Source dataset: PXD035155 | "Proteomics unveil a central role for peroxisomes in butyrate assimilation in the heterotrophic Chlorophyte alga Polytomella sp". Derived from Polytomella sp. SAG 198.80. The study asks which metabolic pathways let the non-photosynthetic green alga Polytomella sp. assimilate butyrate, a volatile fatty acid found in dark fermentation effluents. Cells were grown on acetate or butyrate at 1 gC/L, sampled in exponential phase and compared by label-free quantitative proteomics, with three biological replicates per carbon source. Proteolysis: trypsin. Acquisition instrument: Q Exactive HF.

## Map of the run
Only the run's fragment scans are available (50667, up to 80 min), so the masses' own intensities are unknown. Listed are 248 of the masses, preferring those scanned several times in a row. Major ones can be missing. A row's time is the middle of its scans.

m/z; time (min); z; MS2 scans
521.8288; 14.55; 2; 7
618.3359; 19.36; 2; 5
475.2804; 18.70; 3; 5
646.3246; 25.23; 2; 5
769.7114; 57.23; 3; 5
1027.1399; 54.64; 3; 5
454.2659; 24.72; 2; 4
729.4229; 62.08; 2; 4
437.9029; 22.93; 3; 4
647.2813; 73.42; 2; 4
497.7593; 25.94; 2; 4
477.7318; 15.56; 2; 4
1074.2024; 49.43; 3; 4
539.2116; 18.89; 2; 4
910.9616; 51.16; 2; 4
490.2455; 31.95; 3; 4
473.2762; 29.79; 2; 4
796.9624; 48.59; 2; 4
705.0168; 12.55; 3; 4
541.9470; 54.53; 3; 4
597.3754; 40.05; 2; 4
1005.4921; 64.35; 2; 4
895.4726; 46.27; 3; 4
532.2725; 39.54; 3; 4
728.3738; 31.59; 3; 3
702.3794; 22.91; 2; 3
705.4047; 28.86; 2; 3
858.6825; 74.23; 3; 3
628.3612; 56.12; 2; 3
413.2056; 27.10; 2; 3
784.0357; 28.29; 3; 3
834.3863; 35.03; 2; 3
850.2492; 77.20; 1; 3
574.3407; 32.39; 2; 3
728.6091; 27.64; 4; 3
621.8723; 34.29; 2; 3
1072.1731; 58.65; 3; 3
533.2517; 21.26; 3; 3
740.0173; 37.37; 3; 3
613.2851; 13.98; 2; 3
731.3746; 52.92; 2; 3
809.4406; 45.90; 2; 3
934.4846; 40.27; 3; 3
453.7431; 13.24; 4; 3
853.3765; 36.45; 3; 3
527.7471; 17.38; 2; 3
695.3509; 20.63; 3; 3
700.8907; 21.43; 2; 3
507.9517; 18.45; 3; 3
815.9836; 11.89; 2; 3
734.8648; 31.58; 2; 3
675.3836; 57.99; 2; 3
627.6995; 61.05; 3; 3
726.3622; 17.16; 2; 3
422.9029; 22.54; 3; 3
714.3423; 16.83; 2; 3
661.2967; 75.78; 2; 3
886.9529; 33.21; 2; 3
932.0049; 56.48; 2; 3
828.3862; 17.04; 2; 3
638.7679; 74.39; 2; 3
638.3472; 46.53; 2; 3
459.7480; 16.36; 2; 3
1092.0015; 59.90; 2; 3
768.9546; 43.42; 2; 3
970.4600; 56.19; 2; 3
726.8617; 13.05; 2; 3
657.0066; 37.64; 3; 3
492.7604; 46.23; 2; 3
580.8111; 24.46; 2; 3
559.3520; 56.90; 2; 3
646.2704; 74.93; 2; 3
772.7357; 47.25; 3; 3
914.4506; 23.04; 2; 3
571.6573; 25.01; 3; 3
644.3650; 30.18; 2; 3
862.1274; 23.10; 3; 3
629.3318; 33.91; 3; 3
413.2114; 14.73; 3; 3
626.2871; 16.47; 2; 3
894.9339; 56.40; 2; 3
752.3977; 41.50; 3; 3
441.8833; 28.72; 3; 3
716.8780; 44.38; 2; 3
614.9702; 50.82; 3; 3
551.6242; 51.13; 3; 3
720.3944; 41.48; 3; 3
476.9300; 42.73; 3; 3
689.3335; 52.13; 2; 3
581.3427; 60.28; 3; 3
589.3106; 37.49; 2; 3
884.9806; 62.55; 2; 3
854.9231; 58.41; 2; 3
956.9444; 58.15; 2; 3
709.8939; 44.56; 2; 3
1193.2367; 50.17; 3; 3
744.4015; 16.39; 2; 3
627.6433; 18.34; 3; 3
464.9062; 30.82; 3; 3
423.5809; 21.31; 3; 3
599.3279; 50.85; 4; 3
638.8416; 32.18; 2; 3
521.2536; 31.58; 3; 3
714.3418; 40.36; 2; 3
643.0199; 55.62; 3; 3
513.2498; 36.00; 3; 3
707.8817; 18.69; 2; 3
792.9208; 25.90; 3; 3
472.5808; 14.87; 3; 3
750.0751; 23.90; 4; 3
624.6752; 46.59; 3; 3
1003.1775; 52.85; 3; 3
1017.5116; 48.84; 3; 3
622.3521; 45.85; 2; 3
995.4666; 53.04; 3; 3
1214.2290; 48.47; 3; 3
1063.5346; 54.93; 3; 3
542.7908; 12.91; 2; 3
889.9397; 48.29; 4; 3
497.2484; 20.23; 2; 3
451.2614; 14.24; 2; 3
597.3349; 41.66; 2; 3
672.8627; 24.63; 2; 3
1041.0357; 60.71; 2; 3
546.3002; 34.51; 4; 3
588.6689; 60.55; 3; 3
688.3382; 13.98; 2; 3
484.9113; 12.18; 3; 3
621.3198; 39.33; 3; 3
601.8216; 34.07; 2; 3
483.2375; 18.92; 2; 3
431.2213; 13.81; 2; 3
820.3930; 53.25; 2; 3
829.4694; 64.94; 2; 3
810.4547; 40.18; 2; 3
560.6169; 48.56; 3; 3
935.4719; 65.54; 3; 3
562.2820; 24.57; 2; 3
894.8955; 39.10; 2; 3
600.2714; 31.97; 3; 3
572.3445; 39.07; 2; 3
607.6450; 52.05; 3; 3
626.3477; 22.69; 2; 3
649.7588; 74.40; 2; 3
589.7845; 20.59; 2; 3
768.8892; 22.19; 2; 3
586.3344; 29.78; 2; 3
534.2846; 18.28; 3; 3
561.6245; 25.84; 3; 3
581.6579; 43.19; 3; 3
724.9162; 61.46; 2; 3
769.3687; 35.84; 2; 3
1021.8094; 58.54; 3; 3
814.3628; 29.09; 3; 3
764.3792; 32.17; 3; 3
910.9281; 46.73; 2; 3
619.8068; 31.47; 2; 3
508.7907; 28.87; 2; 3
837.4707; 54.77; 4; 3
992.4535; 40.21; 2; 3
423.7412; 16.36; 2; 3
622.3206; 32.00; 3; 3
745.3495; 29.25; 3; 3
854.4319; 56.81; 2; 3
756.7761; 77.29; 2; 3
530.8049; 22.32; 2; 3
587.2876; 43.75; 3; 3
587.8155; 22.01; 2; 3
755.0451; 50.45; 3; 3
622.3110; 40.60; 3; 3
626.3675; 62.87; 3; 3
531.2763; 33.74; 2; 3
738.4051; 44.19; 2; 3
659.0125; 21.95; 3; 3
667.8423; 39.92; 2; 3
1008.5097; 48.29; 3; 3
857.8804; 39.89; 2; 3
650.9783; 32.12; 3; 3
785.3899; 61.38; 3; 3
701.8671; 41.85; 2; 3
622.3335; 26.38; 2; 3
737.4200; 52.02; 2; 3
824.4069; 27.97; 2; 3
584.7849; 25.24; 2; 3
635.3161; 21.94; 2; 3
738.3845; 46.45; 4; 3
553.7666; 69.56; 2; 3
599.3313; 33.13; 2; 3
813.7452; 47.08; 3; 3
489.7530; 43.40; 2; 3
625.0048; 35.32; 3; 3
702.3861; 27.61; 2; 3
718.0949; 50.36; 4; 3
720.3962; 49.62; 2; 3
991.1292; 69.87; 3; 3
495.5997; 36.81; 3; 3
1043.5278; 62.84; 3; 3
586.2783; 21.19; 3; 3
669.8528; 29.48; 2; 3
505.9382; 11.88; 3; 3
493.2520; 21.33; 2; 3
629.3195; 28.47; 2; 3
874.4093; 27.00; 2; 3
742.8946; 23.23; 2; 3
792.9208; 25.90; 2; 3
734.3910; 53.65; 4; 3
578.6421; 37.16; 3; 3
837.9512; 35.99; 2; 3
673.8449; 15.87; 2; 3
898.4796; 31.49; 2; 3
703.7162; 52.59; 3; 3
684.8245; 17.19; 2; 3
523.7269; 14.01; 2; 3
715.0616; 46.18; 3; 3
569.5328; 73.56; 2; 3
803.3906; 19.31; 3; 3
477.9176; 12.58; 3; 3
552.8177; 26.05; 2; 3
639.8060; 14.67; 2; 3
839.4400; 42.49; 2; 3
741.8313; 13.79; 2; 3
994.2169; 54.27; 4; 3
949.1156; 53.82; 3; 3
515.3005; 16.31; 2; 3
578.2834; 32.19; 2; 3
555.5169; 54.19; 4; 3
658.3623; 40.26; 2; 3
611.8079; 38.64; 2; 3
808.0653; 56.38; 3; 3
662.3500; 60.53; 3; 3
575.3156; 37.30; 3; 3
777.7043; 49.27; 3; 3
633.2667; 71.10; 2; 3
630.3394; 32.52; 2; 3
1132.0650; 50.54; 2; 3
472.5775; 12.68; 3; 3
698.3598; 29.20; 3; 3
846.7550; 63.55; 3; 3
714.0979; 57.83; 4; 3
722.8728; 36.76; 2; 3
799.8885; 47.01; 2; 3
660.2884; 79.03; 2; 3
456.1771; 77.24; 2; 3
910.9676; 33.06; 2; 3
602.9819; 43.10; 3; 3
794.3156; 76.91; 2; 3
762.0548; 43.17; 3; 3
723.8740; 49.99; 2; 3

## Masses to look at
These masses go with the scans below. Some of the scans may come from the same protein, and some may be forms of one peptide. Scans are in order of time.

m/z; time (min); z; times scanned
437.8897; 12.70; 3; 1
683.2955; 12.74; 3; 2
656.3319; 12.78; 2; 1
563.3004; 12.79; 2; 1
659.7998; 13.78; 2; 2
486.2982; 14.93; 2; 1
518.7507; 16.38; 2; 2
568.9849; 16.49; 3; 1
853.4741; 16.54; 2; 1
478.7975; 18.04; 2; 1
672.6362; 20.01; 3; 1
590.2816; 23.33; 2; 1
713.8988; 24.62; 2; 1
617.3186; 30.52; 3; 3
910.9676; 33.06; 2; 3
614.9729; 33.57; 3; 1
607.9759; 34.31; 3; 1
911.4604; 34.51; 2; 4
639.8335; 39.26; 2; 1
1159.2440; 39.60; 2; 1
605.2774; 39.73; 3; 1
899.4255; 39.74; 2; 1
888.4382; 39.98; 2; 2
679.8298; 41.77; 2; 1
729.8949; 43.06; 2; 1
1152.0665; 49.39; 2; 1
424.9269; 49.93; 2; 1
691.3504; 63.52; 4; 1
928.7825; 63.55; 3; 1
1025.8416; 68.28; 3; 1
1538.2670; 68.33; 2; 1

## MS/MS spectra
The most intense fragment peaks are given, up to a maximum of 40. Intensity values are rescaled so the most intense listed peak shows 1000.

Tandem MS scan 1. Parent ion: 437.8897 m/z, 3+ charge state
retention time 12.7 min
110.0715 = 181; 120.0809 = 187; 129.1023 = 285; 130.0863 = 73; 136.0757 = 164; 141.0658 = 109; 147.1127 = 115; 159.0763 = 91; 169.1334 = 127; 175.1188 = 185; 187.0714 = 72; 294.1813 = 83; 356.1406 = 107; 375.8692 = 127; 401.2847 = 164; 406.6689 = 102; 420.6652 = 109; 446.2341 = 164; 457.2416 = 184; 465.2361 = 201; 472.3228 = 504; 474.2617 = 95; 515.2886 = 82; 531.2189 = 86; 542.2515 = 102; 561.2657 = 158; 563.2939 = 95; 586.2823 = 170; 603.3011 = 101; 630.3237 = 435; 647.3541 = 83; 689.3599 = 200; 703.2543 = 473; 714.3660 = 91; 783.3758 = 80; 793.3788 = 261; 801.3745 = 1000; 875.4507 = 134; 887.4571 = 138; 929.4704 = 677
First choice: ADPVKSQEYFK - very high
Protein: Peroxiredoxin (PPAR00522_LOCUS22015, A0A7S0YR55, Polytomella parva)
Peak annotations: 120.0809: imm. F | 129.1023: y1-H2O | 130.0863: y1-NH3 | 136.0757: imm. Y | 147.1127: y1 | 159.0763: a2 | 187.0714: b2 | 294.1813: y2 | 375.8692: y9+++ | 457.2416: y3 | 465.2361: y7++ | 563.2939: y9++ | 586.2823: y4 | 783.3758: y6-H2O | 801.3745: y6 | 929.4704: y7

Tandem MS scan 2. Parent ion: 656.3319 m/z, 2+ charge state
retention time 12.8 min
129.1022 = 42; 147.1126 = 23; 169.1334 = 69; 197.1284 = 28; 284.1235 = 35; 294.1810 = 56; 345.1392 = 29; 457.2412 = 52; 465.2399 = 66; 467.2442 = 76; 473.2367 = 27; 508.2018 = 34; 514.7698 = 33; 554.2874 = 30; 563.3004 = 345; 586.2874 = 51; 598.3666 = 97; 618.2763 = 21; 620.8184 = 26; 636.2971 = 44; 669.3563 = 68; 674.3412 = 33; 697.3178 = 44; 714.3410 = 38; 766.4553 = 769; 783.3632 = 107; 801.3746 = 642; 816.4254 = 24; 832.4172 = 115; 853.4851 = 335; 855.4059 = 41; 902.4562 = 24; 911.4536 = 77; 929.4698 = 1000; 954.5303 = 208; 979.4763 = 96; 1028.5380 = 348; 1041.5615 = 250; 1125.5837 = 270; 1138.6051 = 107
The same neutral mass as scan 1, in a different charge state and at about the same time. Recurring here: that scan's y1, y2, y3, y4, y6, y7, y7++ and y9++.
First choice: ADPVKSQEYFK - very high
Protein: Peroxiredoxin (PPAR00522_LOCUS22015, A0A7S0YR55, Polytomella parva)
Peak annotations: 129.1022: y1-H2O | 147.1126: y1 | 169.1334: int(PV-CO) | 197.1284: int(PV) | 284.1235: b3 | 294.1810: y2 | 345.1392: int(SQE) | 457.2412: y3 | 465.2399: y7++ | 473.2367: int(KSQE) | 508.2018: int(SQEY) | 514.7698: y8++ | 554.2874: y9-H2O++ | 563.3004: y9++ | 586.2874: y4 | 620.8184: y10++ | 669.3563: int(PVKSQE) | 697.3178: y5-NH3 | 714.3410: y5 | 783.3632: y6-H2O | 801.3746: y6 | 855.4059: b8 | 911.4536: y7-H2O | 929.4698: y7 | 1028.5380: y8 | 1125.5837: y9
Probable second peptide in the scan: ATPSTSPAPAIAAR, 2+, precursor 655.86. Ions: 598.3666: y6 | 766.4553: y8 | 853.4851: y9 | 954.5303: y10 | 1041.5615: y11

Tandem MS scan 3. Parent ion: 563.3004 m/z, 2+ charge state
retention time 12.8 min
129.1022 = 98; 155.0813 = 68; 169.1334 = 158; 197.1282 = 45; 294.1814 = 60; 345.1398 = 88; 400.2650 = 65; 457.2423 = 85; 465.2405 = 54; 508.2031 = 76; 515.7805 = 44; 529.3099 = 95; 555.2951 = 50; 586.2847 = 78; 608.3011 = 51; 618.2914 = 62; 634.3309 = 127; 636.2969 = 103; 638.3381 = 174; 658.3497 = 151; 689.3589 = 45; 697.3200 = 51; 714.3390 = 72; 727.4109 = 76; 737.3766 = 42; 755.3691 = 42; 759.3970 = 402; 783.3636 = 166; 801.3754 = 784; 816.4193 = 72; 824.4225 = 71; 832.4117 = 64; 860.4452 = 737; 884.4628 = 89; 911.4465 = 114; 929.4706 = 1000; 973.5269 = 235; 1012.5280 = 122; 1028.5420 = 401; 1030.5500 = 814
Relative to scan 1, the neutral mass is about 186.06 Da lighter. The peaks in common include that scan's y2, y3, y4, y6, y7 and y7++.
First choice: PVKSQEYFK - very high
Protein: Peroxiredoxin (PPAR00522_LOCUS22015, A0A7S0YR55, Polytomella parva)
Peak annotations: 129.1022: y1-H2O | 169.1334: a2 | 197.1282: b2 | 294.1814: y2 | 345.1398: int(SQE) | 457.2423: y3 | 465.2405: y7++ | 508.2031: int(SQEY) | 586.2847: y4 | 697.3200: y5-NH3 | 714.3390: y5 | 783.3636: y6-H2O | 801.3754: y6 | 832.4117: b7 | 911.4465: y7-H2O | 929.4706: y7 | 1028.5420: y8

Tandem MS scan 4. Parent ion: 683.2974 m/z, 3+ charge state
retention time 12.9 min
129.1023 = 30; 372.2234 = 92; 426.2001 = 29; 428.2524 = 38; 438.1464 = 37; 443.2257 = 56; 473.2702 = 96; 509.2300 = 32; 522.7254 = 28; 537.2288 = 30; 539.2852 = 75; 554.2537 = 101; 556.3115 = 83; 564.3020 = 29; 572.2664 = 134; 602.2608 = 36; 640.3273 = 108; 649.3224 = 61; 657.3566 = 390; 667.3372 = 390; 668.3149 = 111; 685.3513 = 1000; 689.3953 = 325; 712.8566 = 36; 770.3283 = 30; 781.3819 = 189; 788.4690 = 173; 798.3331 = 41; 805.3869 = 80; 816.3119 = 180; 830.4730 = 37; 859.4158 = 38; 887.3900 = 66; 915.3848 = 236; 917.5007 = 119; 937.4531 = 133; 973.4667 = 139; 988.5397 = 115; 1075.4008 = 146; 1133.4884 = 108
First choice: FTDEHGEVC(cam)PANW(diox)TPGAK - low
Protein: Peroxiredoxin (PPAR00522_LOCUS22015, A0A7S0YR55, Polytomella parva), if the peptide is right
Peak annotations: 129.1023: y1-H2O | 372.2234: y4 | 473.2702: y5 | 805.3869: y7 | 816.3119: b7 | 887.3900: a8 | 915.3848: b8 | 973.4667: y9 | 1075.4008: b9 | 1133.4884: y10

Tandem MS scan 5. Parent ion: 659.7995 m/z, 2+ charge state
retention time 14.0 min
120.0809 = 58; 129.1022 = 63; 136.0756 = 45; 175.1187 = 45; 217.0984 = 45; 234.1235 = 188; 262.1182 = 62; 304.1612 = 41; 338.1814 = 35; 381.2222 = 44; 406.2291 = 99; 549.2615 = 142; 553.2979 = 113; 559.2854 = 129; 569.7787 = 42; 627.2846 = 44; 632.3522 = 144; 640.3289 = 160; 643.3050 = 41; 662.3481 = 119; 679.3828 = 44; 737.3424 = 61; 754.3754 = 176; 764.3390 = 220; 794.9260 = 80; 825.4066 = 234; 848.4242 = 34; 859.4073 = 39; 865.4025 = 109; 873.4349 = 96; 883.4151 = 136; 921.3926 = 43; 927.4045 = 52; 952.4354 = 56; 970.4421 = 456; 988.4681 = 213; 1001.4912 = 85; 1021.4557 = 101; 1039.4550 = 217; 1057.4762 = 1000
First choice: NFSSENSFGTTK - very high
Protein: Uncharacterized protein (PPAR00522_LOCUS1152, A0A7S0UJV7, Polytomella parva)
Peak annotations: 120.0809: imm. F | 129.1022: y1-H2O | 234.1235: a2 | 262.1182: b2 | 406.2291: y4 | 553.2979: y5 | 640.3289: y6 | 737.3424: y7-NH3 | 754.3754: y7 | 865.4025: y8-H2O | 883.4151: y8 | 952.4354: y9-H2O | 970.4421: y9 | 1057.4762: y10
Probable second peptide in the scan: M(ox)KETQKDIYYITGESR, 3+, precursor 659.99. Ions: 175.1187: y1 | 549.2615: y5 | 662.3481: y6 | 825.4066: y7 | 988.4681: y8

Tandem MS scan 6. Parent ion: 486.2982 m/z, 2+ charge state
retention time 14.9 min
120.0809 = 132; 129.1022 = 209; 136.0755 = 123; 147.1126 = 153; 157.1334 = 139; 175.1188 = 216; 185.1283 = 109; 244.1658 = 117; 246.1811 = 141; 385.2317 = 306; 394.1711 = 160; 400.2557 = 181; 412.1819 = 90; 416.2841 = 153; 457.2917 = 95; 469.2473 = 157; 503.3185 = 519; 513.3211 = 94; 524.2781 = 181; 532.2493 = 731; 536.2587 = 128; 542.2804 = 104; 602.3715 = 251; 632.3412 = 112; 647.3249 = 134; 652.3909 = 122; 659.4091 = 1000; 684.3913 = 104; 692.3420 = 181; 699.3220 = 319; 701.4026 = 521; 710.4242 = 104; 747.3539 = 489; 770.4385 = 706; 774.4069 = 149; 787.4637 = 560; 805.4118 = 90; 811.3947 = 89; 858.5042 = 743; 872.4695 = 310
First choice: IAQGVSGIVK - very high
Protein: Inosine-5'-monophosphate dehydrogenase (PPAR00522_LOCUS1861, A0A7S0UKQ8, Polytomella parva)
Peak annotations: 129.1022: y1-H2O | 147.1126: y1 | 157.1334: a2 | 185.1283: b2 | 246.1811: y2 | 385.2317: y8-H2O++ | 416.2841: y4 | 503.3185: y5 | 659.4091: y7 | 770.4385: y8-NH3 | 787.4637: y8 | 858.5042: y9

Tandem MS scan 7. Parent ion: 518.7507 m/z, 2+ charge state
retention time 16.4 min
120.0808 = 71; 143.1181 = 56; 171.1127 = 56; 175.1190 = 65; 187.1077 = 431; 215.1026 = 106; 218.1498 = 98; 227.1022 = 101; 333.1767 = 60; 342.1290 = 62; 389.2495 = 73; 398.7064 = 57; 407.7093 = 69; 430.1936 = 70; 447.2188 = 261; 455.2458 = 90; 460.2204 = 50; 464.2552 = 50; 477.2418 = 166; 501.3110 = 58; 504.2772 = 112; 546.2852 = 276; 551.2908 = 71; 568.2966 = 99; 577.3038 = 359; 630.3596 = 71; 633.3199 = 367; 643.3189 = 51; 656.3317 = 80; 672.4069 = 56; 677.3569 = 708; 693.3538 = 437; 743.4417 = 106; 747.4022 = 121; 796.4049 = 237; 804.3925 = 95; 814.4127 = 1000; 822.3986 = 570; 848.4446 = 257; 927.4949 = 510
First choice: DVEFVNDAK - very high
Protein: Inosine-5'-monophosphate dehydrogenase (PPAR00522_LOCUS1861, A0A7S0UKQ8, Polytomella parva)
Peak annotations: 120.0808: imm. F | 187.1077: a2 | 215.1026: b2 | 218.1498: y2 | 333.1767: y3 | 430.1936: y4-NH3 | 447.2188: y4 | 546.2852: y5 | 693.3538: y6 | 804.3925: y7-H2O | 822.3986: y7
Probable second peptide in the scan: VAIDPELHTVNSTR, 3+, precursor 517.94. Ions: 171.1127: b2 | 175.1190: y1 | 477.2418: y4 | 677.3569: y6 | 814.4127: y7 | 927.4949: y8

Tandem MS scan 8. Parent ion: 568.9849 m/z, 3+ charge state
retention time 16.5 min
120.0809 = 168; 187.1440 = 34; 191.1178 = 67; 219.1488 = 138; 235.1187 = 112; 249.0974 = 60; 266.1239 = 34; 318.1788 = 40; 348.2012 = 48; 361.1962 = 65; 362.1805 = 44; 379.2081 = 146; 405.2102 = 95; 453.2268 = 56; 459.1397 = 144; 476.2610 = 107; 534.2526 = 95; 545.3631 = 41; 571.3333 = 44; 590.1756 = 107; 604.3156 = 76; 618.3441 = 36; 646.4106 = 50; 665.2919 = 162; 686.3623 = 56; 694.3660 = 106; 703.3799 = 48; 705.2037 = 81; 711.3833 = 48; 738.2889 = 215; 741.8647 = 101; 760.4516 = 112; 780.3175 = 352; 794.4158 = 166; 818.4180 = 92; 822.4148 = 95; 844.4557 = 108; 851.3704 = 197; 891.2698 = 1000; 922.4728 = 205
First choice: QHIPLNNQNTSLVVK - very high
Protein: Uncharacterized protein (PPAR00522_LOCUS1152, A0A7S0UJV7, Polytomella parva)
Peak annotations: 249.0974: b2-NH3 | 266.1239: b2 | 361.1962: b3-H2O | 362.1805: b3-NH3 | 379.2081: b3 | 476.2610: b4 | 545.3631: y5 | 571.3333: b5-H2O | 646.4106: y6 | 686.3623: b6-NH3 | 703.3799: b6 | 760.4516: y7

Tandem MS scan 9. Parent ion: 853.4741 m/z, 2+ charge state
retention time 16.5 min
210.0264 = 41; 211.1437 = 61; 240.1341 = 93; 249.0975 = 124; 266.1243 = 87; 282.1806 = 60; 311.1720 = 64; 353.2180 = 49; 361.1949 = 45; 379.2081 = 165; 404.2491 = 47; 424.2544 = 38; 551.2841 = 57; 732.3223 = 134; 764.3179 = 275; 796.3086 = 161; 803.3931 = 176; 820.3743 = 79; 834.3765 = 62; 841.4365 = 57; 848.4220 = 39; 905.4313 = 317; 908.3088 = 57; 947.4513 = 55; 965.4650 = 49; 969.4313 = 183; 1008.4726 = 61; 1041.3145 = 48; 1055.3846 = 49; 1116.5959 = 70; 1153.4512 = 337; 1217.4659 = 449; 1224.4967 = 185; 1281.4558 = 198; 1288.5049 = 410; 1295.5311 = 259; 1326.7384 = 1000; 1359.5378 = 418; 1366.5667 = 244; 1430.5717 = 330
First choice: QHIPLNNQNTSLVVK as its M+1 isotope - low
Protein: Uncharacterized protein (PPAR00522_LOCUS1152, A0A7S0UJV7, Polytomella parva), if the peptide is right
Peak annotations: 249.0975: b2-NH3 | 266.1243: b2 | 361.1949: b3-H2O | 379.2081: b3 | 1116.5959: y10 | 1326.7384: y12

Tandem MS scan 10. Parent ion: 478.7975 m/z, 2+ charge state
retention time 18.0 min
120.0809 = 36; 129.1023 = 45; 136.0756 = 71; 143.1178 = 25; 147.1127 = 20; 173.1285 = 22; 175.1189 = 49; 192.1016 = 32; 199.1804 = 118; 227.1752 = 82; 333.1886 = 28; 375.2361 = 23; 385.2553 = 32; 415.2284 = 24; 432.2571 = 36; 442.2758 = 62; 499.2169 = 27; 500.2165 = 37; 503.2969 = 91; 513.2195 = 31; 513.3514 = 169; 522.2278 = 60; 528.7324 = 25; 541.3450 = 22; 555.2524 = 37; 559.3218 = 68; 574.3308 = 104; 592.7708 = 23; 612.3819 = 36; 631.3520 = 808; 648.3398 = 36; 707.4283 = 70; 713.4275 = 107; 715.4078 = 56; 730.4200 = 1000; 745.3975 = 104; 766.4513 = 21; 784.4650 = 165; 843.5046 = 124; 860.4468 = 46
First choice: LLVGAAVGTR - very high
Protein: Inosine-5'-monophosphate dehydrogenase (PPAR00522_LOCUS1861, A0A7S0UKQ8, Polytomella parva)
Peak annotations: 175.1189: y1 | 199.1804: a2 | 227.1752: b2 | 333.1886: y3 | 415.2284: y4-NH3 | 432.2571: y4 | 503.2969: y5 | 574.3308: y6 | 631.3520: y7 | 730.4200: y8 | 843.5046: y9

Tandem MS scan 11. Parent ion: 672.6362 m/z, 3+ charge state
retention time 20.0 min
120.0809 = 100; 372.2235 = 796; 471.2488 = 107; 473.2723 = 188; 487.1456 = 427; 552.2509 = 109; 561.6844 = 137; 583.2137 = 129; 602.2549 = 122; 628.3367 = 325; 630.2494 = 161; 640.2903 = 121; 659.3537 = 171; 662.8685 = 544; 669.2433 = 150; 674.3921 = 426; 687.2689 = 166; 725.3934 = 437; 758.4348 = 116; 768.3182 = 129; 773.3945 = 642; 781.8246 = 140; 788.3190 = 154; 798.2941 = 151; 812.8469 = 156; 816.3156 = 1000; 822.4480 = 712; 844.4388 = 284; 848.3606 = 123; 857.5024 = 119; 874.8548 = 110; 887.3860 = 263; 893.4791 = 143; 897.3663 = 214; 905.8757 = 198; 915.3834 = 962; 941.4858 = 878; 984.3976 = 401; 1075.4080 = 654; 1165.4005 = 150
First choice: FTDEHGEVC(cam)PANWTPGAK - very high
Protein: Peroxiredoxin (PPAR00522_LOCUS22015, A0A7S0YR55, Polytomella parva)
Peak annotations: 120.0809: imm. F | 372.2235: y4 | 471.2488: y9++ | 473.2723: y5 | 602.2549: a5 | 630.2494: b5 | 659.3537: y6 | 687.2689: b6 | 773.3945: y7 | 788.3190: a7 | 798.2941: b7-H2O | 816.3156: b7 | 844.4388: y8 | 887.3860: a8 | 897.3663: b8-H2O | 915.3834: b8 | 941.4858: y9 | 1075.4080: b9

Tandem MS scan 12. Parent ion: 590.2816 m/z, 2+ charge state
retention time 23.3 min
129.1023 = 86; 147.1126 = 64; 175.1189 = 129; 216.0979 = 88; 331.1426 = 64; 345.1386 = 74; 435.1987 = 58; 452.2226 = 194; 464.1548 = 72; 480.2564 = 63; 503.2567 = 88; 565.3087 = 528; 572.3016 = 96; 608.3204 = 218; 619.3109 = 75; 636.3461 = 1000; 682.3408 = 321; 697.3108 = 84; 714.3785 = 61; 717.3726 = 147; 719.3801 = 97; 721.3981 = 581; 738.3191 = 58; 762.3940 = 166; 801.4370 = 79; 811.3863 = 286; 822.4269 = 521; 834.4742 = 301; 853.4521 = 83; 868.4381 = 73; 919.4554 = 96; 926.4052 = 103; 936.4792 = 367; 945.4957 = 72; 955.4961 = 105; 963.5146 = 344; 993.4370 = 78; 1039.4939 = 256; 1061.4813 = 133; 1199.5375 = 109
First choice: ENNWALNYR - very high
Protein: Uncharacterized protein (PPAR00522_LOCUS1152, A0A7S0UJV7, Polytomella parva)
Peak annotations: 175.1189: y1 | 216.0979: a2 | 435.1987: y3-NH3 | 452.2226: y3 | 565.3087: y4 | 636.3461: y5 | 822.4269: y6

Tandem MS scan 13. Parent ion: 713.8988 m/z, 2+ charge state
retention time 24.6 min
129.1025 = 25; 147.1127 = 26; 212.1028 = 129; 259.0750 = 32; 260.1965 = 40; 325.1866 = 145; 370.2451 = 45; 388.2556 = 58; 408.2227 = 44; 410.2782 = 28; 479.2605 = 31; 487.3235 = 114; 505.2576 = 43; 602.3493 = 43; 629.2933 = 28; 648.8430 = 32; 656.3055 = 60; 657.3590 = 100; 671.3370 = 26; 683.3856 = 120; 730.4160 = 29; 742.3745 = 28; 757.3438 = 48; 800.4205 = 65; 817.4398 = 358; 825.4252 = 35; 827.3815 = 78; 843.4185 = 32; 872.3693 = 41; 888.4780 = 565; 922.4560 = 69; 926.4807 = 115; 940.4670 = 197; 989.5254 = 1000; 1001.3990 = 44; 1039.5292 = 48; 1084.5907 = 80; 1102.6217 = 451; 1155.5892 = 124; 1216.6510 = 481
First choice: IPNLTASQDVQIK - very high
Protein: Uncharacterized protein (PPAR00522_LOCUS1152, A0A7S0UJV7, Polytomella parva)
Peak annotations: 129.1025: y1-H2O | 147.1127: y1 | 212.1028: int(PN) | 260.1965: y2 | 325.1866: b3 | 370.2451: y3-H2O | 388.2556: y3 | 487.3235: y4 | 602.3493: y5 | 648.8430: y12-NH3++ | 657.3590: y12++ | 730.4160: y6 | 800.4205: y7-NH3 | 817.4398: y7 | 888.4780: y8 | 922.4560: b9-H2O | 940.4670: b9 | 989.5254: y9 | 1084.5907: y10-H2O | 1216.6510: y11

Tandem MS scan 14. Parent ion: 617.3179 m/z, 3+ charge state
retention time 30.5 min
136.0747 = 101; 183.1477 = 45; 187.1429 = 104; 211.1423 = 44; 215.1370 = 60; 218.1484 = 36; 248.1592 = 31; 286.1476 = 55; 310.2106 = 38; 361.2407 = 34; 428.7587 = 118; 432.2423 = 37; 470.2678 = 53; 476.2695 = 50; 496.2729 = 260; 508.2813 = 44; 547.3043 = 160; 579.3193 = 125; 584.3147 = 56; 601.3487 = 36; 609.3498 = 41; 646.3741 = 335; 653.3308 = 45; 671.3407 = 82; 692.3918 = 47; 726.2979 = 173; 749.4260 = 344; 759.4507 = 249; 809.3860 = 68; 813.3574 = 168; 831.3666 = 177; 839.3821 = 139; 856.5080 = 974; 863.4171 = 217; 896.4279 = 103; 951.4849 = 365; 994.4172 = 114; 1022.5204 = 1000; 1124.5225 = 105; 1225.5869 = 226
First choice: NKGGLGGC(cam)SYPLVADITK - very high
Protein: Peroxiredoxin (PPAR00522_LOCUS22015, A0A7S0YR55, Polytomella parva)
Peak annotations: 136.0747: imm. Y | 248.1592: y2 | 310.2106: int(PLV) | 361.2407: y3 | 428.7587: y8++ | 470.2678: b5 | 476.2695: y4 | 496.2729: int(PLVAD) | 547.3043: y5 | 584.3147: b7 | 646.3741: y6 | 653.3308: y12-H2O++ | 759.4507: y7 | 813.3574: b9-H2O | 831.3666: b9 | 856.5080: y8

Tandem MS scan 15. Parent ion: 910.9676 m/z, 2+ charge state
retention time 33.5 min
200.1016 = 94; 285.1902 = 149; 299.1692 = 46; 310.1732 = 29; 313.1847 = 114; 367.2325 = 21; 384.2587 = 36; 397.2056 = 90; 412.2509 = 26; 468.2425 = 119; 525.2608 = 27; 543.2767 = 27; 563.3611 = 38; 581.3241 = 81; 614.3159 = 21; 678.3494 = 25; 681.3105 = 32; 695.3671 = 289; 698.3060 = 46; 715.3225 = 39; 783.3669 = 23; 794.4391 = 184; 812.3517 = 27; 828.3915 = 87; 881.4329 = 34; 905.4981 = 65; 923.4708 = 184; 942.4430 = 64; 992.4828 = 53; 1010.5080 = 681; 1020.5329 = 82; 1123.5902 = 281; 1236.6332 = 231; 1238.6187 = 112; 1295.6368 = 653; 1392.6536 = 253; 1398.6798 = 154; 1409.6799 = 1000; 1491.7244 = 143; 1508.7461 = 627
First choice: AGAIVNGDISEVNLASYK - very high
Protein: Peroxiredoxin (PPAR00522_LOCUS22015, A0A7S0YR55, Polytomella parva)
Peak annotations: 200.1016: b3 | 285.1902: a4 | 299.1692: int(NLA) | 310.1732: y2 | 313.1847: b4 | 384.2587: a5 | 397.2056: y3 | 412.2509: b5 | 468.2425: y4 | 581.3241: y5 | 681.3105: b8-NH3 | 695.3671: y6 | 794.4391: y7 | 881.4329: b10-NH3 | 923.4708: y8 | 1010.5080: y9 | 1123.5902: y10 | 1238.6187: y11 | 1295.6368: y12 | 1392.6536: y13-NH3 | 1409.6799: y13 | 1491.7244: y14-NH3 | 1508.7461: y14

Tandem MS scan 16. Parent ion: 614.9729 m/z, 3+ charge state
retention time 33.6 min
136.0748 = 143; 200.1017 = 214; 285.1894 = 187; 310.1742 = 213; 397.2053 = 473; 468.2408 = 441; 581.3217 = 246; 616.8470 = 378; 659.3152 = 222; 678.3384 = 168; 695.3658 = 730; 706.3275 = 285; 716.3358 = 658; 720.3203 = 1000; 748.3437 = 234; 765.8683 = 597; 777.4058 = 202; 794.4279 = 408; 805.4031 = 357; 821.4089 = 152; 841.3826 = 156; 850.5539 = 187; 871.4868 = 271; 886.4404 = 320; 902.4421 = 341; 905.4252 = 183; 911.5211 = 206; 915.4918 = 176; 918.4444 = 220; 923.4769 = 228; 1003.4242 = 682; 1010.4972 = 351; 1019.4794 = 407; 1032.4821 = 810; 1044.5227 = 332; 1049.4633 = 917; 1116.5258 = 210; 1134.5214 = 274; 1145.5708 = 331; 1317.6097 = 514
Relative to scan 15, the neutral mass is about 21.98 Da heavier. Recurring here: scan 15's y2, y3, y4, y5, y6, y7, y8 and y9. Shifted by that mass: that scan's y12 to 1317.6097.
First choice: AGAIVNGDISEVNLASYK plus a sodium ion in place of a proton (+21.982 Da), site not determined - high
Protein: Peroxiredoxin (PPAR00522_LOCUS22015, A0A7S0YR55, Polytomella parva)
Peak annotations: 136.0748: imm. Y | 200.1017: b3 | 310.1742: y2 | 397.2053: y3 | 468.2408: y4 | 581.3217: y5 | 659.3152: y12++ | 678.3384: y6-NH3 | 695.3658: y6 | 716.3358: y13++ | 720.3203: b8 | 765.8683: y14++ | 777.4058: y7-NH3 | 794.4279: y7 | 886.4404: y17++ | 923.4769: y8 | 1010.4972: y9 | 1317.6097: y12

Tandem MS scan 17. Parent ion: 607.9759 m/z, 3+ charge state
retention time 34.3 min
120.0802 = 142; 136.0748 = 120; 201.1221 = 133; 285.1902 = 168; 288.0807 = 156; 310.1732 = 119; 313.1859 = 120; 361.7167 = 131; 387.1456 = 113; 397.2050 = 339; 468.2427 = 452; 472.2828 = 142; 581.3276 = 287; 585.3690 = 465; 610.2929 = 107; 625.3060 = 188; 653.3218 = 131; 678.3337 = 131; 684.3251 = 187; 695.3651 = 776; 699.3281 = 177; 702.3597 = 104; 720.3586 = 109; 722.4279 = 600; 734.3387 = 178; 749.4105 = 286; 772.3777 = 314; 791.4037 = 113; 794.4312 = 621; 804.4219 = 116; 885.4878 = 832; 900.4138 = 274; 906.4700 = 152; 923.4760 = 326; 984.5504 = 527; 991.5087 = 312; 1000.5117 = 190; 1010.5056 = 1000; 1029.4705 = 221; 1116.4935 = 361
Against scan 15, the neutral mass is about 0.99 Da heavier. The peaks in common include that scan's y2, y3, y4, y5, y6, y7, y8 and y9.
First choice: AGAIVN(deam)GDISEVNLASYK - high
Protein: Peroxiredoxin (PPAR00522_LOCUS22015, A0A7S0YR55, Polytomella parva)
Peak annotations: 136.0748: imm. Y | 201.1221: int(IS) | 285.1902: a4 | 288.0807: int(N(deam)GD) | 310.1732: y2 | 313.1859: b4 | 387.1456: int(VN(deam)GD) | 397.2050: y3 | 468.2427: y4 | 581.3276: y5 | 678.3337: y6-NH3 | 695.3651: y6 | 699.3281: b8 | 794.4312: y7 | 923.4760: y8 | 1010.5056: y9

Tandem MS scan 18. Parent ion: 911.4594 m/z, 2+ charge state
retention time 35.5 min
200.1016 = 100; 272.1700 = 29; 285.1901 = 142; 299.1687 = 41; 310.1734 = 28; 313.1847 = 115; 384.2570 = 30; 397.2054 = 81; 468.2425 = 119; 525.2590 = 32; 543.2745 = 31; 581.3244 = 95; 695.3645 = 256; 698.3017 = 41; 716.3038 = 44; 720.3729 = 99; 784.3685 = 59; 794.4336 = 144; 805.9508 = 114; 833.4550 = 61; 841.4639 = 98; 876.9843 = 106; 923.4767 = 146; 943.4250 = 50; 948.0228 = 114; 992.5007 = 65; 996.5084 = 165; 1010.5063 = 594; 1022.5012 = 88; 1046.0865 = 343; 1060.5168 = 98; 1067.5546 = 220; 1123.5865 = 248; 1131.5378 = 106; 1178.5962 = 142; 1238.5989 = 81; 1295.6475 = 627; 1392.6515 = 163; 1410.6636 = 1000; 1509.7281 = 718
Same neutral mass as scan 17, at another charge. Recurring here: that scan's y2, y3, y4, y5, y6, y7, y8 and y9.
First choice: AGAIVN(deam)GDISEVNLASYK - very high
Protein: Peroxiredoxin (PPAR00522_LOCUS22015, A0A7S0YR55, Polytomella parva)
Peak annotations: 200.1016: b3 | 285.1901: a4 | 299.1687: int(NLA) | 310.1734: y2 | 313.1847: b4 | 397.2054: y3 | 468.2425: y4 | 581.3244: y5 | 695.3645: y6 | 794.4336: y7 | 923.4767: y8 | 992.5007: y9-H2O | 1010.5063: y9 | 1123.5865: y10 | 1295.6475: y12 | 1392.6515: y13-H2O | 1410.6636: y13 | 1509.7281: y14

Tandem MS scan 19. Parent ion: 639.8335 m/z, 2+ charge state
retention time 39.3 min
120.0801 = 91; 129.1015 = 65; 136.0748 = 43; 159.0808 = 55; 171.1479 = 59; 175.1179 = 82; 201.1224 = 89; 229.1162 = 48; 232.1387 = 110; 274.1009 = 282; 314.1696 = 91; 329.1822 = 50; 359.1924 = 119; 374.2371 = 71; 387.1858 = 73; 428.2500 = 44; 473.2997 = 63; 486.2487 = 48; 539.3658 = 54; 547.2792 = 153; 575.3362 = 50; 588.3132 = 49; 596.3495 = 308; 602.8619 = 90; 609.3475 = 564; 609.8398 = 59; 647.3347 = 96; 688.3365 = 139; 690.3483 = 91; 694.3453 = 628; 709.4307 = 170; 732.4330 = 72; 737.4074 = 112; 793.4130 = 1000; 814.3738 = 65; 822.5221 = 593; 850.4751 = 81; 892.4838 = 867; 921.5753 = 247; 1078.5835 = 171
First choice: TGDIVVFSLDGR - very high
Protein: Signal peptidase complex catalytic subunit SEC11 (PPAR00522_LOCUS5656, A0A7S0YCP7, Polytomella parva)
Peak annotations: 120.0801: imm. F | 175.1179: y1 | 201.1224: int(SL) | 229.1162: int(DI) | 232.1387: y2 | 274.1009: b3 | 359.1924: a4 | 387.1858: b4 | 486.2487: b5 | 547.2792: y5 | 694.3453: y6 | 793.4130: y7 | 892.4838: y8

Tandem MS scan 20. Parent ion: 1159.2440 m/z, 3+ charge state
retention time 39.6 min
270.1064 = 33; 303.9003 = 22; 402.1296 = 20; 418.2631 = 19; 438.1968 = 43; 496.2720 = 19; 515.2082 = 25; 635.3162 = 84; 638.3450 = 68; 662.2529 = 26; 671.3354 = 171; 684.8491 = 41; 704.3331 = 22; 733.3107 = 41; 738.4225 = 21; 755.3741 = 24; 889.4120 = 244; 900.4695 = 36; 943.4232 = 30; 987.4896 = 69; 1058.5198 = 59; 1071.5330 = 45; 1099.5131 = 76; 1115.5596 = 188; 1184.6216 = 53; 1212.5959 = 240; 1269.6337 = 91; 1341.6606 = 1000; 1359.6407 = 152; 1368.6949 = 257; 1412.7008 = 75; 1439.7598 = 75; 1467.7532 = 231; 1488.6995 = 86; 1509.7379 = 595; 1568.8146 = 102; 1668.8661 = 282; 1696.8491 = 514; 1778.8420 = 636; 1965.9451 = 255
First choice: SDESLNSRPIIGVVTQPGDPAPEGASYVAASYVK as its M+1 isotope - high
Protein: folate gamma-glutamyl hydrolase (PPAR00522_LOCUS8026, A0A7S0UXU9, Polytomella parva)
Peak annotations: 270.1064: int(PGD) | 438.1968: int(PGDPA) | 496.2720: y4 | 635.3162: b12++ | 638.3450: y6 | 671.3354: y13++ | 684.8491: b13++ | 733.3107: b7 | 755.3741: y15++ | 889.4120: b8 | 900.4695: y8 | 987.4896: y9 | 1058.5198: b21-H2O++ | 1071.5330: a10 | 1099.5131: b10 | 1115.5596: y11 | 1184.6216: a11 | 1212.5959: b11 | 1269.6337: b12 | 1341.6606: y13 | 1368.6949: b13 | 1412.7008: y14 | 1467.7532: b14 | 1509.7379: y15 | 1568.8146: b15 | 1668.8661: a16 | 1696.8491: b16 | 1778.8420: y18 | 1965.9451: b19

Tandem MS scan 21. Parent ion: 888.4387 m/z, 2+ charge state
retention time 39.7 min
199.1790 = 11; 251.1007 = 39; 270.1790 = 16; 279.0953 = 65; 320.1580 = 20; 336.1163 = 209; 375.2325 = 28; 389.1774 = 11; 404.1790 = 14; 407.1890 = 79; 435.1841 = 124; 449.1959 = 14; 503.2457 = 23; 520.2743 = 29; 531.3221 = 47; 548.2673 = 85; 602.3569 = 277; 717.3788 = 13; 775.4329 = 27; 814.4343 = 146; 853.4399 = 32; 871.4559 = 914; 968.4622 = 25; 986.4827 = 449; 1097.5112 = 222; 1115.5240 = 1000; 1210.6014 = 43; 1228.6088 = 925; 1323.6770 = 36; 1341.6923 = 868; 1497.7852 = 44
First choice: DYGVLIEDGPDAGVSLR - very high
Protein: Peroxiredoxin (PPAR00522_LOCUS22015, A0A7S0YR55, Polytomella parva)
Peak annotations: 251.1007: a2 | 270.1790: int(GVL) | 279.0953: b2 | 320.1580: int(YGV) | 336.1163: b3 | 375.2325: y3 | 407.1890: a4 | 435.1841: b4 | 520.2743: a5 | 531.3221: y5 | 548.2673: b5 | 602.3569: y6 | 717.3788: y7 | 814.4343: y8 | 853.4399: y9-H2O | 871.4559: y9 | 986.4827: y10 | 1097.5112: y11-H2O | 1115.5240: y11 | 1210.6014: y12-H2O | 1228.6088: y12 | 1323.6770: y13-H2O | 1341.6923: y13 | 1497.7852: y15

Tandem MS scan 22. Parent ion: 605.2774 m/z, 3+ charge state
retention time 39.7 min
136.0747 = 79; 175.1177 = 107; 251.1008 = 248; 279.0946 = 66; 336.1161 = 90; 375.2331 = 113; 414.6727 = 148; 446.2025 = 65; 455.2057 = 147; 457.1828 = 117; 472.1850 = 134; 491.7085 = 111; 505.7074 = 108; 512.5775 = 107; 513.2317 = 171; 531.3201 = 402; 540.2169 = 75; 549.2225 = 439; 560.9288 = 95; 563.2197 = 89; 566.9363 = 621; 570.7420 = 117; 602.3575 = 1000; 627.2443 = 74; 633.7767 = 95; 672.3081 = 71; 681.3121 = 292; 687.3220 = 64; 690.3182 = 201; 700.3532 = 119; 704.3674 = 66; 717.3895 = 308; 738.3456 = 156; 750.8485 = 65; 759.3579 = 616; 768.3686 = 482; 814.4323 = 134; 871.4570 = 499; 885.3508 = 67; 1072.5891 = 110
Compared with scan 21, this peptide measures about 37.95 Da heavier. Recurring here: scan 21's b2, b3, y3, y5, y6, y7, y8 and y9.
First choice: DYGVLIEDGPDAGVSLR with a calcium ion in place of two protons (+37.947 Da) (unlocalised) - high
Protein: Peroxiredoxin (PPAR00522_LOCUS22015, A0A7S0YR55, Polytomella parva)
Peak annotations: 136.0747: imm. Y | 175.1177: y1 | 251.1008: a2 | 279.0946: b2 | 336.1161: b3 | 375.2331: y3 | 512.5775: y15+++ | 531.3201: y5 | 566.9363: y16+++ | 602.3575: y6 | 633.7767: y12++ | 681.3121: y13-H2O++ | 690.3182: y13++ | 700.3532: y7-NH3 | 717.3895: y7 | 759.3579: y15-H2O++ | 768.3686: y15++ | 814.4323: y8 | 871.4570: y9

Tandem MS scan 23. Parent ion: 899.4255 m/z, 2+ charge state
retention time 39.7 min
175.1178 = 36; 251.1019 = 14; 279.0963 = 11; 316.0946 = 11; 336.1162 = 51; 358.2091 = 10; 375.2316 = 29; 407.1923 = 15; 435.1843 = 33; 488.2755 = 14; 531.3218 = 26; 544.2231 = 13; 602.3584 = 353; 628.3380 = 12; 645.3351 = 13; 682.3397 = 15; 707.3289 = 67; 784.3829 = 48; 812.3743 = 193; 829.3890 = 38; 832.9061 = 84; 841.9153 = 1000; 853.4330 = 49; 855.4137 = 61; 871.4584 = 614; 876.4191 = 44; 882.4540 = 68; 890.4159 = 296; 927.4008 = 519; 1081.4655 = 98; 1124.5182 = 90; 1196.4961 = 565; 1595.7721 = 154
Compared with scan 21, the neutral mass is about 21.97 Da heavier. The peaks in common include that scan's b2, b3, b4, y3, y5, y6 and y9.
First choice: DYGVLIEDGPDAGVSLR with a sodium ion in place of a proton (+21.982 Da) (unlocalised) - high
Protein: Peroxiredoxin (PPAR00522_LOCUS22015, A0A7S0YR55, Polytomella parva)
Peak annotations: 175.1178: y1 | 251.1019: a2 | 279.0963: b2 | 336.1162: b3 | 358.2091: y3-NH3 | 375.2316: y3 | 407.1923: a4 | 435.1843: b4 | 531.3218: y5 | 602.3584: y6 | 682.3397: y13++ | 784.3829: a7 | 812.3743: b7 | 832.9061: y16-H2O++ | 841.9153: y16++ | 871.4584: y9 | 890.4159: p-H2O++ | 927.4008: b8 | 1081.4655: b10 | 1196.4961: b11

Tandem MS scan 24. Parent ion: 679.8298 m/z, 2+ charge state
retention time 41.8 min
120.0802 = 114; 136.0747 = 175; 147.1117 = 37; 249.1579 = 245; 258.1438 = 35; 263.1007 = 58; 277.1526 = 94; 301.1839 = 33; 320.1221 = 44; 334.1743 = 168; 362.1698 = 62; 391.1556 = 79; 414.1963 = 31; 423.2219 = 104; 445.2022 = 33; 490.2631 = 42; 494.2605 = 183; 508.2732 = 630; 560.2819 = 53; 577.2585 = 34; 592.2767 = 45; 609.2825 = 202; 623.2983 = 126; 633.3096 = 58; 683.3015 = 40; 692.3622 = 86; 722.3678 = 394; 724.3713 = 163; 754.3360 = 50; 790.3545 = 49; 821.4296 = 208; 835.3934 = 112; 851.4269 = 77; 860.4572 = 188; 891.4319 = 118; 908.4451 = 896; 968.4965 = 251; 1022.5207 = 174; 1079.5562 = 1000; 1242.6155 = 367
First choice: AGFDFVVDPYTK - very high
Protein: Uncharacterized protein (PPAR00522_LOCUS1152, A0A7S0UJV7, Polytomella parva)
Peak annotations: 120.0802: imm. F | 136.0747: imm. Y | 147.1117: y1 | 320.1221: int(GFD) | 362.1698: int(DFV) | 391.1556: b4 | 490.2631: y4-H2O | 508.2732: y4 | 623.2983: y5 | 722.3678: y6 | 821.4296: y7 | 968.4965: y8

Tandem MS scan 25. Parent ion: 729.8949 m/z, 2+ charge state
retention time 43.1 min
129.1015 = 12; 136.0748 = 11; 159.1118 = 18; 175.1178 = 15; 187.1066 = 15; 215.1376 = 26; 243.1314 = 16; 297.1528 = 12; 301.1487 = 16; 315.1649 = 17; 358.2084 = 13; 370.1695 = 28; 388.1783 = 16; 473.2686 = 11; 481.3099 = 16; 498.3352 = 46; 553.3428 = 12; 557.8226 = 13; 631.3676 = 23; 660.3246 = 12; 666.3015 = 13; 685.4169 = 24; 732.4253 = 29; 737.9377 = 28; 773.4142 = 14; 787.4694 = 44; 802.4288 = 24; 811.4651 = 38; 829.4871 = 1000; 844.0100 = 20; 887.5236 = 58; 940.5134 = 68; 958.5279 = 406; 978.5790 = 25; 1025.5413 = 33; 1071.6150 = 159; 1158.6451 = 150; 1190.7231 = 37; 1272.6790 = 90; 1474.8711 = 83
First choice: SVNSLEPSFPILR - very high
Protein: Uncharacterized protein (PPAR00522_LOCUS1152, A0A7S0UJV7, Polytomella parva)
Peak annotations: 159.1118: a2 | 175.1178: y1 | 187.1066: b2 | 215.1376: int(LE-CO) | 243.1314: int(LE) | 297.1528: int(NSL-H2O) | 301.1487: b3 | 315.1649: int(NSL) | 358.2084: y6-NH3++ | 370.1695: b4-H2O | 388.1783: b4 | 481.3099: y4-NH3 | 498.3352: y4 | 829.4871: y7 | 940.5134: y8-H2O | 958.5279: y8 | 1071.6150: y9 | 1158.6451: y10 | 1272.6790: y11

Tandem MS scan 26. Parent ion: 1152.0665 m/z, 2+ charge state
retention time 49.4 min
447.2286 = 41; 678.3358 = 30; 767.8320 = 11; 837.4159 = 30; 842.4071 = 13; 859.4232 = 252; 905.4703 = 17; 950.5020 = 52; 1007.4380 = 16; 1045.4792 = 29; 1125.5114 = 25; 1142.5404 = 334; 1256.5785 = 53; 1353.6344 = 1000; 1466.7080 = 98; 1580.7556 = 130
First choice: YFLEGLNLPNPGEPSLDSQGR - high
Protein: Inosine-5'-monophosphate dehydrogenase (PPAR00522_LOCUS1861, A0A7S0UKQ8, Polytomella parva)
Peak annotations: 447.2286: y4 | 837.4159: b7 | 842.4071: y8-NH3 | 859.4232: y8 | 950.5020: b8 | 1045.4792: y10 | 1125.5114: y11-NH3 | 1142.5404: y11 | 1256.5785: y12 | 1353.6344: y13 | 1466.7080: y14 | 1580.7556: y15

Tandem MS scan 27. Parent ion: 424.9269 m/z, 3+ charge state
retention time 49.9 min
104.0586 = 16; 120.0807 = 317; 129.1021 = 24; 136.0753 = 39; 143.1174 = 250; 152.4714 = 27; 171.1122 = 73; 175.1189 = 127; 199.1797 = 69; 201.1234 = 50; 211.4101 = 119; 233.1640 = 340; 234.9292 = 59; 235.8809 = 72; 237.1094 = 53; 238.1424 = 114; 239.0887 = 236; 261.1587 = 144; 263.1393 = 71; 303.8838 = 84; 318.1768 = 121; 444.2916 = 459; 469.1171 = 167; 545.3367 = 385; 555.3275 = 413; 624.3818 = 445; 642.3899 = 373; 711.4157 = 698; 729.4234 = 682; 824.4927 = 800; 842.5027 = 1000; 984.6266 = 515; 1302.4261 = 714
First choice: GLFIISPTGVLR - very high
Protein: Peroxiredoxin (PPAR00522_LOCUS22015, A0A7S0YR55, Polytomella parva)
Peak annotations: 120.0807: imm. F | 143.1174: a2 | 171.1122: b2 | 175.1189: y1 | 201.1234: int(IS) | 233.1640: int(LF-CO) | 261.1587: int(LF) | 318.1768: b3 | 444.2916: y4 | 545.3367: y5 | 624.3818: y6-H2O | 642.3899: y6 | 711.4157: y7-H2O | 729.4234: y7 | 824.4927: y8-H2O | 842.5027: y8

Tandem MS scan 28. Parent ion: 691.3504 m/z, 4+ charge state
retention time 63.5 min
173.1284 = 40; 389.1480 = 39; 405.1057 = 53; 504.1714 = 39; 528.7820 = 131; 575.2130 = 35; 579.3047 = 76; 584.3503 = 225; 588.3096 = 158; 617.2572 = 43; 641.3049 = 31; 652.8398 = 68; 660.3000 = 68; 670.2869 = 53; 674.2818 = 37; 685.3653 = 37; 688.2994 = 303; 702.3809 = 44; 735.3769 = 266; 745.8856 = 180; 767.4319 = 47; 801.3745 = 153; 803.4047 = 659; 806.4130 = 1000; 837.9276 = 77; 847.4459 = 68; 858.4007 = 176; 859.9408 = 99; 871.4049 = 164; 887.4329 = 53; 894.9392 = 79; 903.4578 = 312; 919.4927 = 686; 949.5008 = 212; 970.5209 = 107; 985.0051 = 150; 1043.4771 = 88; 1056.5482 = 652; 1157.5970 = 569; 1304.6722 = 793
First choice: ALDC(cam)EVIGVSIDSVFTHLAFSQTPR - very high
Protein: Peroxiredoxin (PPAR00522_LOCUS22015, A0A7S0YR55, Polytomella parva)
Peak annotations: 389.1480: int(LDC(cam)) | 405.1057: int(DC(cam)E) | 504.1714: int(DC(cam)EV) | 528.7820: y9++ | 579.3047: y10++ | 588.3096: y5 | 652.8398: y11++ | 660.3000: a6 | 670.2869: b6-H2O | 688.2994: b6 | 702.3809: y12++ | 735.3769: y6 | 745.8856: y13++ | 801.3745: b7 | 803.4047: y14++ | 806.4130: y7 | 858.4007: b8 | 859.9408: y15++ | 894.9392: y16-NH3++ | 903.4578: y16++ | 919.4927: y8 | 1056.5482: y9 | 1157.5970: b11 | 1304.6722: y11

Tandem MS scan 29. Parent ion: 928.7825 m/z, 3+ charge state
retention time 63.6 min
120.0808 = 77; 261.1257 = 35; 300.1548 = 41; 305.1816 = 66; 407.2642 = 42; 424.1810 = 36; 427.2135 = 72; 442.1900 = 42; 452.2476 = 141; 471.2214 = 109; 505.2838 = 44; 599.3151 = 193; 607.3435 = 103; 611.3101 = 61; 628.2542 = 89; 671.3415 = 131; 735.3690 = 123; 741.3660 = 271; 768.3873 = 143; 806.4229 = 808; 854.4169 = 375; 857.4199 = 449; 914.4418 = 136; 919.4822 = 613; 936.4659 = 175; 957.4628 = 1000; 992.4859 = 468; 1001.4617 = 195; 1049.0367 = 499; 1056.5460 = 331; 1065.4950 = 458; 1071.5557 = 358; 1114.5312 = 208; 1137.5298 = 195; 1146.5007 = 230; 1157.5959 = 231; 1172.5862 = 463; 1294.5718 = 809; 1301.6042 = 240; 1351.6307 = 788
First choice: ALDC(cam)EVIGVSIDSVFTHLAFSQTPR with a sodium ion in place of a proton (+21.982 Da); the site is not settled - low
Protein: Peroxiredoxin (PPAR00522_LOCUS22015, A0A7S0YR55, Polytomella parva), if the peptide is right
Peak annotations: 120.0808: imm. F | 300.1548: b3 | 735.3690: y6 | 806.4229: y7 | 914.4418: y16++ | 919.4822: y8 | 957.4628: b9 | 992.4859: y18++ | 1049.0367: y19++ | 1056.5460: y9 | 1157.5959: b11 | 1294.5718: b12

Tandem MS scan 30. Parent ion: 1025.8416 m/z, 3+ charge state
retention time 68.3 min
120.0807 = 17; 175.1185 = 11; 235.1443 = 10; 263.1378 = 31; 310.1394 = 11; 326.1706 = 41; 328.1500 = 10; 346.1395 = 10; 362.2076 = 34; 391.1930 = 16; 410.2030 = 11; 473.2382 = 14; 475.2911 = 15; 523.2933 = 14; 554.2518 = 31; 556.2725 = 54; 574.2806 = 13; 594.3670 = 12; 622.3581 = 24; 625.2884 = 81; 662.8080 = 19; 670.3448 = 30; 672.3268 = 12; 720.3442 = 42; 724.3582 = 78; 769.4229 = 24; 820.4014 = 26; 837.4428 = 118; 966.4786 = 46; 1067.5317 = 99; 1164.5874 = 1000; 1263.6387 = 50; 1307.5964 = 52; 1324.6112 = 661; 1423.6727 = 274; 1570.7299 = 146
First choice: YVVLFFYPLDFTFVC(cam)PTEIVAYSER - very high
Protein: Peroxiredoxin (PPAR00522_LOCUS22015, A0A7S0YR55, Polytomella parva)
Peak annotations: 120.0807: imm. F | 175.1185: y1 | 235.1443: a2 | 263.1378: b2 | 310.1394: int(PTE-H2O) | 326.1706: int(PLD) | 328.1500: int(PTE) | 362.2076: b3 | 391.1930: y3 | 473.2382: int(PLDF) | 475.2911: b4 | 554.2518: y4 | 574.2806: y10-NH3++ | 622.3581: b5 | 625.2884: y5 | 662.8080: y11++ | 724.3582: y6 | 769.4229: b6 | 820.4014: y7-NH3 | 837.4428: y7 | 966.4786: y8 | 1067.5317: y9 | 1164.5874: y10 | 1307.5964: y11-NH3 | 1324.6112: y11 | 1423.6727: y12 | 1570.7299: y13

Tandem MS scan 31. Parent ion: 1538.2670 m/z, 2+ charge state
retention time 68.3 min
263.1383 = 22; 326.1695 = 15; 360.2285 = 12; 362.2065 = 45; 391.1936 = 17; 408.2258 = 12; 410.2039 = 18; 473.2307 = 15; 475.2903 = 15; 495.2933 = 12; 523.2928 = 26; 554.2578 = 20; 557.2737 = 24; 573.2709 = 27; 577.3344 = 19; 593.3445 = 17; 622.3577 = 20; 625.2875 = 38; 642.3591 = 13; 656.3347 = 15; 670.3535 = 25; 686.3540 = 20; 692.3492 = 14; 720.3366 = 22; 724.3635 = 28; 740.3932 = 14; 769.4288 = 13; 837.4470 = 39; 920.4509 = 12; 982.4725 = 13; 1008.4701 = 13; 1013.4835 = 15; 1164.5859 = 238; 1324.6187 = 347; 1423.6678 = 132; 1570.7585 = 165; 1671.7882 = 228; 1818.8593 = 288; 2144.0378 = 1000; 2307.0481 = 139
Same neutral mass as scan 30, at another charge and at about the same time. Shared peaks include that scan's y4, y5, y6, y7, y10, y11, y12 and y13.
First choice: YVVLFFYPLDFTFVC(cam)PTEIVAYSER - very high
Protein: Peroxiredoxin (PPAR00522_LOCUS22015, A0A7S0YR55, Polytomella parva)
Peak annotations: 263.1383: b2 | 326.1695: int(PLD) | 360.2285: int(VLF) | 362.2065: b3 | 391.1936: y3 | 408.2258: int(LFF) | 475.2903: b4 | 554.2578: y4 | 622.3577: b5 | 625.2875: y5 | 724.3635: y6 | 769.4288: b6 | 837.4470: y7 | 1164.5859: y10 | 1324.6187: y11 | 1423.6678: y12 | 1570.7585: y13 | 1671.7882: y14 | 1818.8593: y15 | 2144.0378: y18

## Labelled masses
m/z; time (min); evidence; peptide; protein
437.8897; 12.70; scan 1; ADPVKSQEYFK; Peroxiredoxin (A0A7S0YR55)
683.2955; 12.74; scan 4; FTDEHGEVC(cam)PANW(diox)TPGAK (only a guess); Peroxiredoxin (A0A7S0YR55), if the peptide is right
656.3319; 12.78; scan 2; ADPVKSQEYFK; Peroxiredoxin (A0A7S0YR55)
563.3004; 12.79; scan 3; PVKSQEYFK; Peroxiredoxin (A0A7S0YR55)
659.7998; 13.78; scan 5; NFSSENSFGTTK; Uncharacterized protein (A0A7S0UJV7)
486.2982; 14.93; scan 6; IAQGVSGIVK; Inosine-5'-monophosphate dehydrogenase (A0A7S0UKQ8)
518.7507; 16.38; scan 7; DVEFVNDAK; Inosine-5'-monophosphate dehydrogenase (A0A7S0UKQ8)
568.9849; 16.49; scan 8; QHIPLNNQNTSLVVK; Uncharacterized protein (A0A7S0UJV7)
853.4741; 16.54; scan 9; QHIPLNNQNTSLVVK as its M+1 isotope (uncertain); Uncharacterized protein (A0A7S0UJV7), if the peptide is right
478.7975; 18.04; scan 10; LLVGAAVGTR; Inosine-5'-monophosphate dehydrogenase (A0A7S0UKQ8)
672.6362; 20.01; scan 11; FTDEHGEVC(cam)PANWTPGAK; Peroxiredoxin (A0A7S0YR55)
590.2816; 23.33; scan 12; ENNWALNYR; Uncharacterized protein (A0A7S0UJV7)
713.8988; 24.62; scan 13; IPNLTASQDVQIK; Uncharacterized protein (A0A7S0UJV7)
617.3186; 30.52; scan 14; NKGGLGGC(cam)SYPLVADITK; Peroxiredoxin (A0A7S0YR55)
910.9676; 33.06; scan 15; AGAIVNGDISEVNLASYK; Peroxiredoxin (A0A7S0YR55)
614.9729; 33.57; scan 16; AGAIVNGDISEVNLASYK and a sodium ion in place of a proton (+21.982 Da), position not fixed by the fragments; Peroxiredoxin (A0A7S0YR55)
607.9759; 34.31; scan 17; AGAIVN(deam)GDISEVNLASYK; Peroxiredoxin (A0A7S0YR55)
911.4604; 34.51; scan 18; AGAIVN(deam)GDISEVNLASYK; Peroxiredoxin (A0A7S0YR55)
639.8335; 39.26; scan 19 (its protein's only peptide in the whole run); TGDIVVFSLDGR; Signal peptidase complex catalytic subunit SEC11 (A0A7S0YCP7) (rests on one peptide)
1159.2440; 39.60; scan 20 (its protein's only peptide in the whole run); SDESLNSRPIIGVVTQPGDPAPEGASYVAASYVK as its M+1 isotope; folate gamma-glutamyl hydrolase (A0A7S0UXU9) (rests on one peptide)
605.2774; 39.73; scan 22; DYGVLIEDGPDAGVSLR, carrying a calcium ion in place of two protons (+37.947 Da) at an undetermined site; Peroxiredoxin (A0A7S0YR55)
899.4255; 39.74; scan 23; DYGVLIEDGPDAGVSLR with a sodium ion in place of a proton (+21.982 Da); the site is not settled; Peroxiredoxin (A0A7S0YR55)
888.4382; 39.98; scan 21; DYGVLIEDGPDAGVSLR; Peroxiredoxin (A0A7S0YR55)
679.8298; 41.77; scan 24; AGFDFVVDPYTK; Uncharacterized protein (A0A7S0UJV7)
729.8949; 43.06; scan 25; SVNSLEPSFPILR; Uncharacterized protein (A0A7S0UJV7)
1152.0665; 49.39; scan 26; YFLEGLNLPNPGEPSLDSQGR; Inosine-5'-monophosphate dehydrogenase (A0A7S0UKQ8)
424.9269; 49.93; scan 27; GLFIISPTGVLR; Peroxiredoxin (A0A7S0YR55)
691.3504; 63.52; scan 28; ALDC(cam)EVIGVSIDSVFTHLAFSQTPR; Peroxiredoxin (A0A7S0YR55)
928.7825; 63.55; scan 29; ALDC(cam)EVIGVSIDSVFTHLAFSQTPR, carrying a sodium ion in place of a proton (+21.982 Da) at an undetermined site (only a guess); Peroxiredoxin (A0A7S0YR55), if the peptide is right
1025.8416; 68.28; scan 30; YVVLFFYPLDFTFVC(cam)PTEIVAYSER; Peroxiredoxin (A0A7S0YR55)
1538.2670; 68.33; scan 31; YVVLFFYPLDFTFVC(cam)PTEIVAYSER; Peroxiredoxin (A0A7S0YR55)

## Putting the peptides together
- Scans 1, 2, 3, 11, 14, 15, 16, 17, 18, 21, 22, 23, 27, 28, 30 and 31: 9 peptides of Peroxiredoxin (PPAR00522_LOCUS22015, A0A7S0YR55, Polytomella parva). These scans cover residues 15-32, 35-59, 65-107, 112-140, 165-182 and 186-196 of its 199 residues. Scans 4 and 29 may belong here too.
- Scans 5, 8, 12, 13, 24 and 25: 6 peptides of Uncharacterized protein (PPAR00522_LOCUS1152, A0A7S0UJV7, Polytomella parva). These scans cover residues 52-63, 74-86, 91-105, 130-154 and 166-174 of its 184 residues. Scan 9 may belong here too.
- Scans 6, 7, 10 and 26: 4 peptides of Inosine-5'-monophosphate dehydrogenase (PPAR00522_LOCUS1861, A0A7S0UKQ8, Polytomella parva). These scans cover residues 155-163, 215-245 and 429-438 of its 504 residues.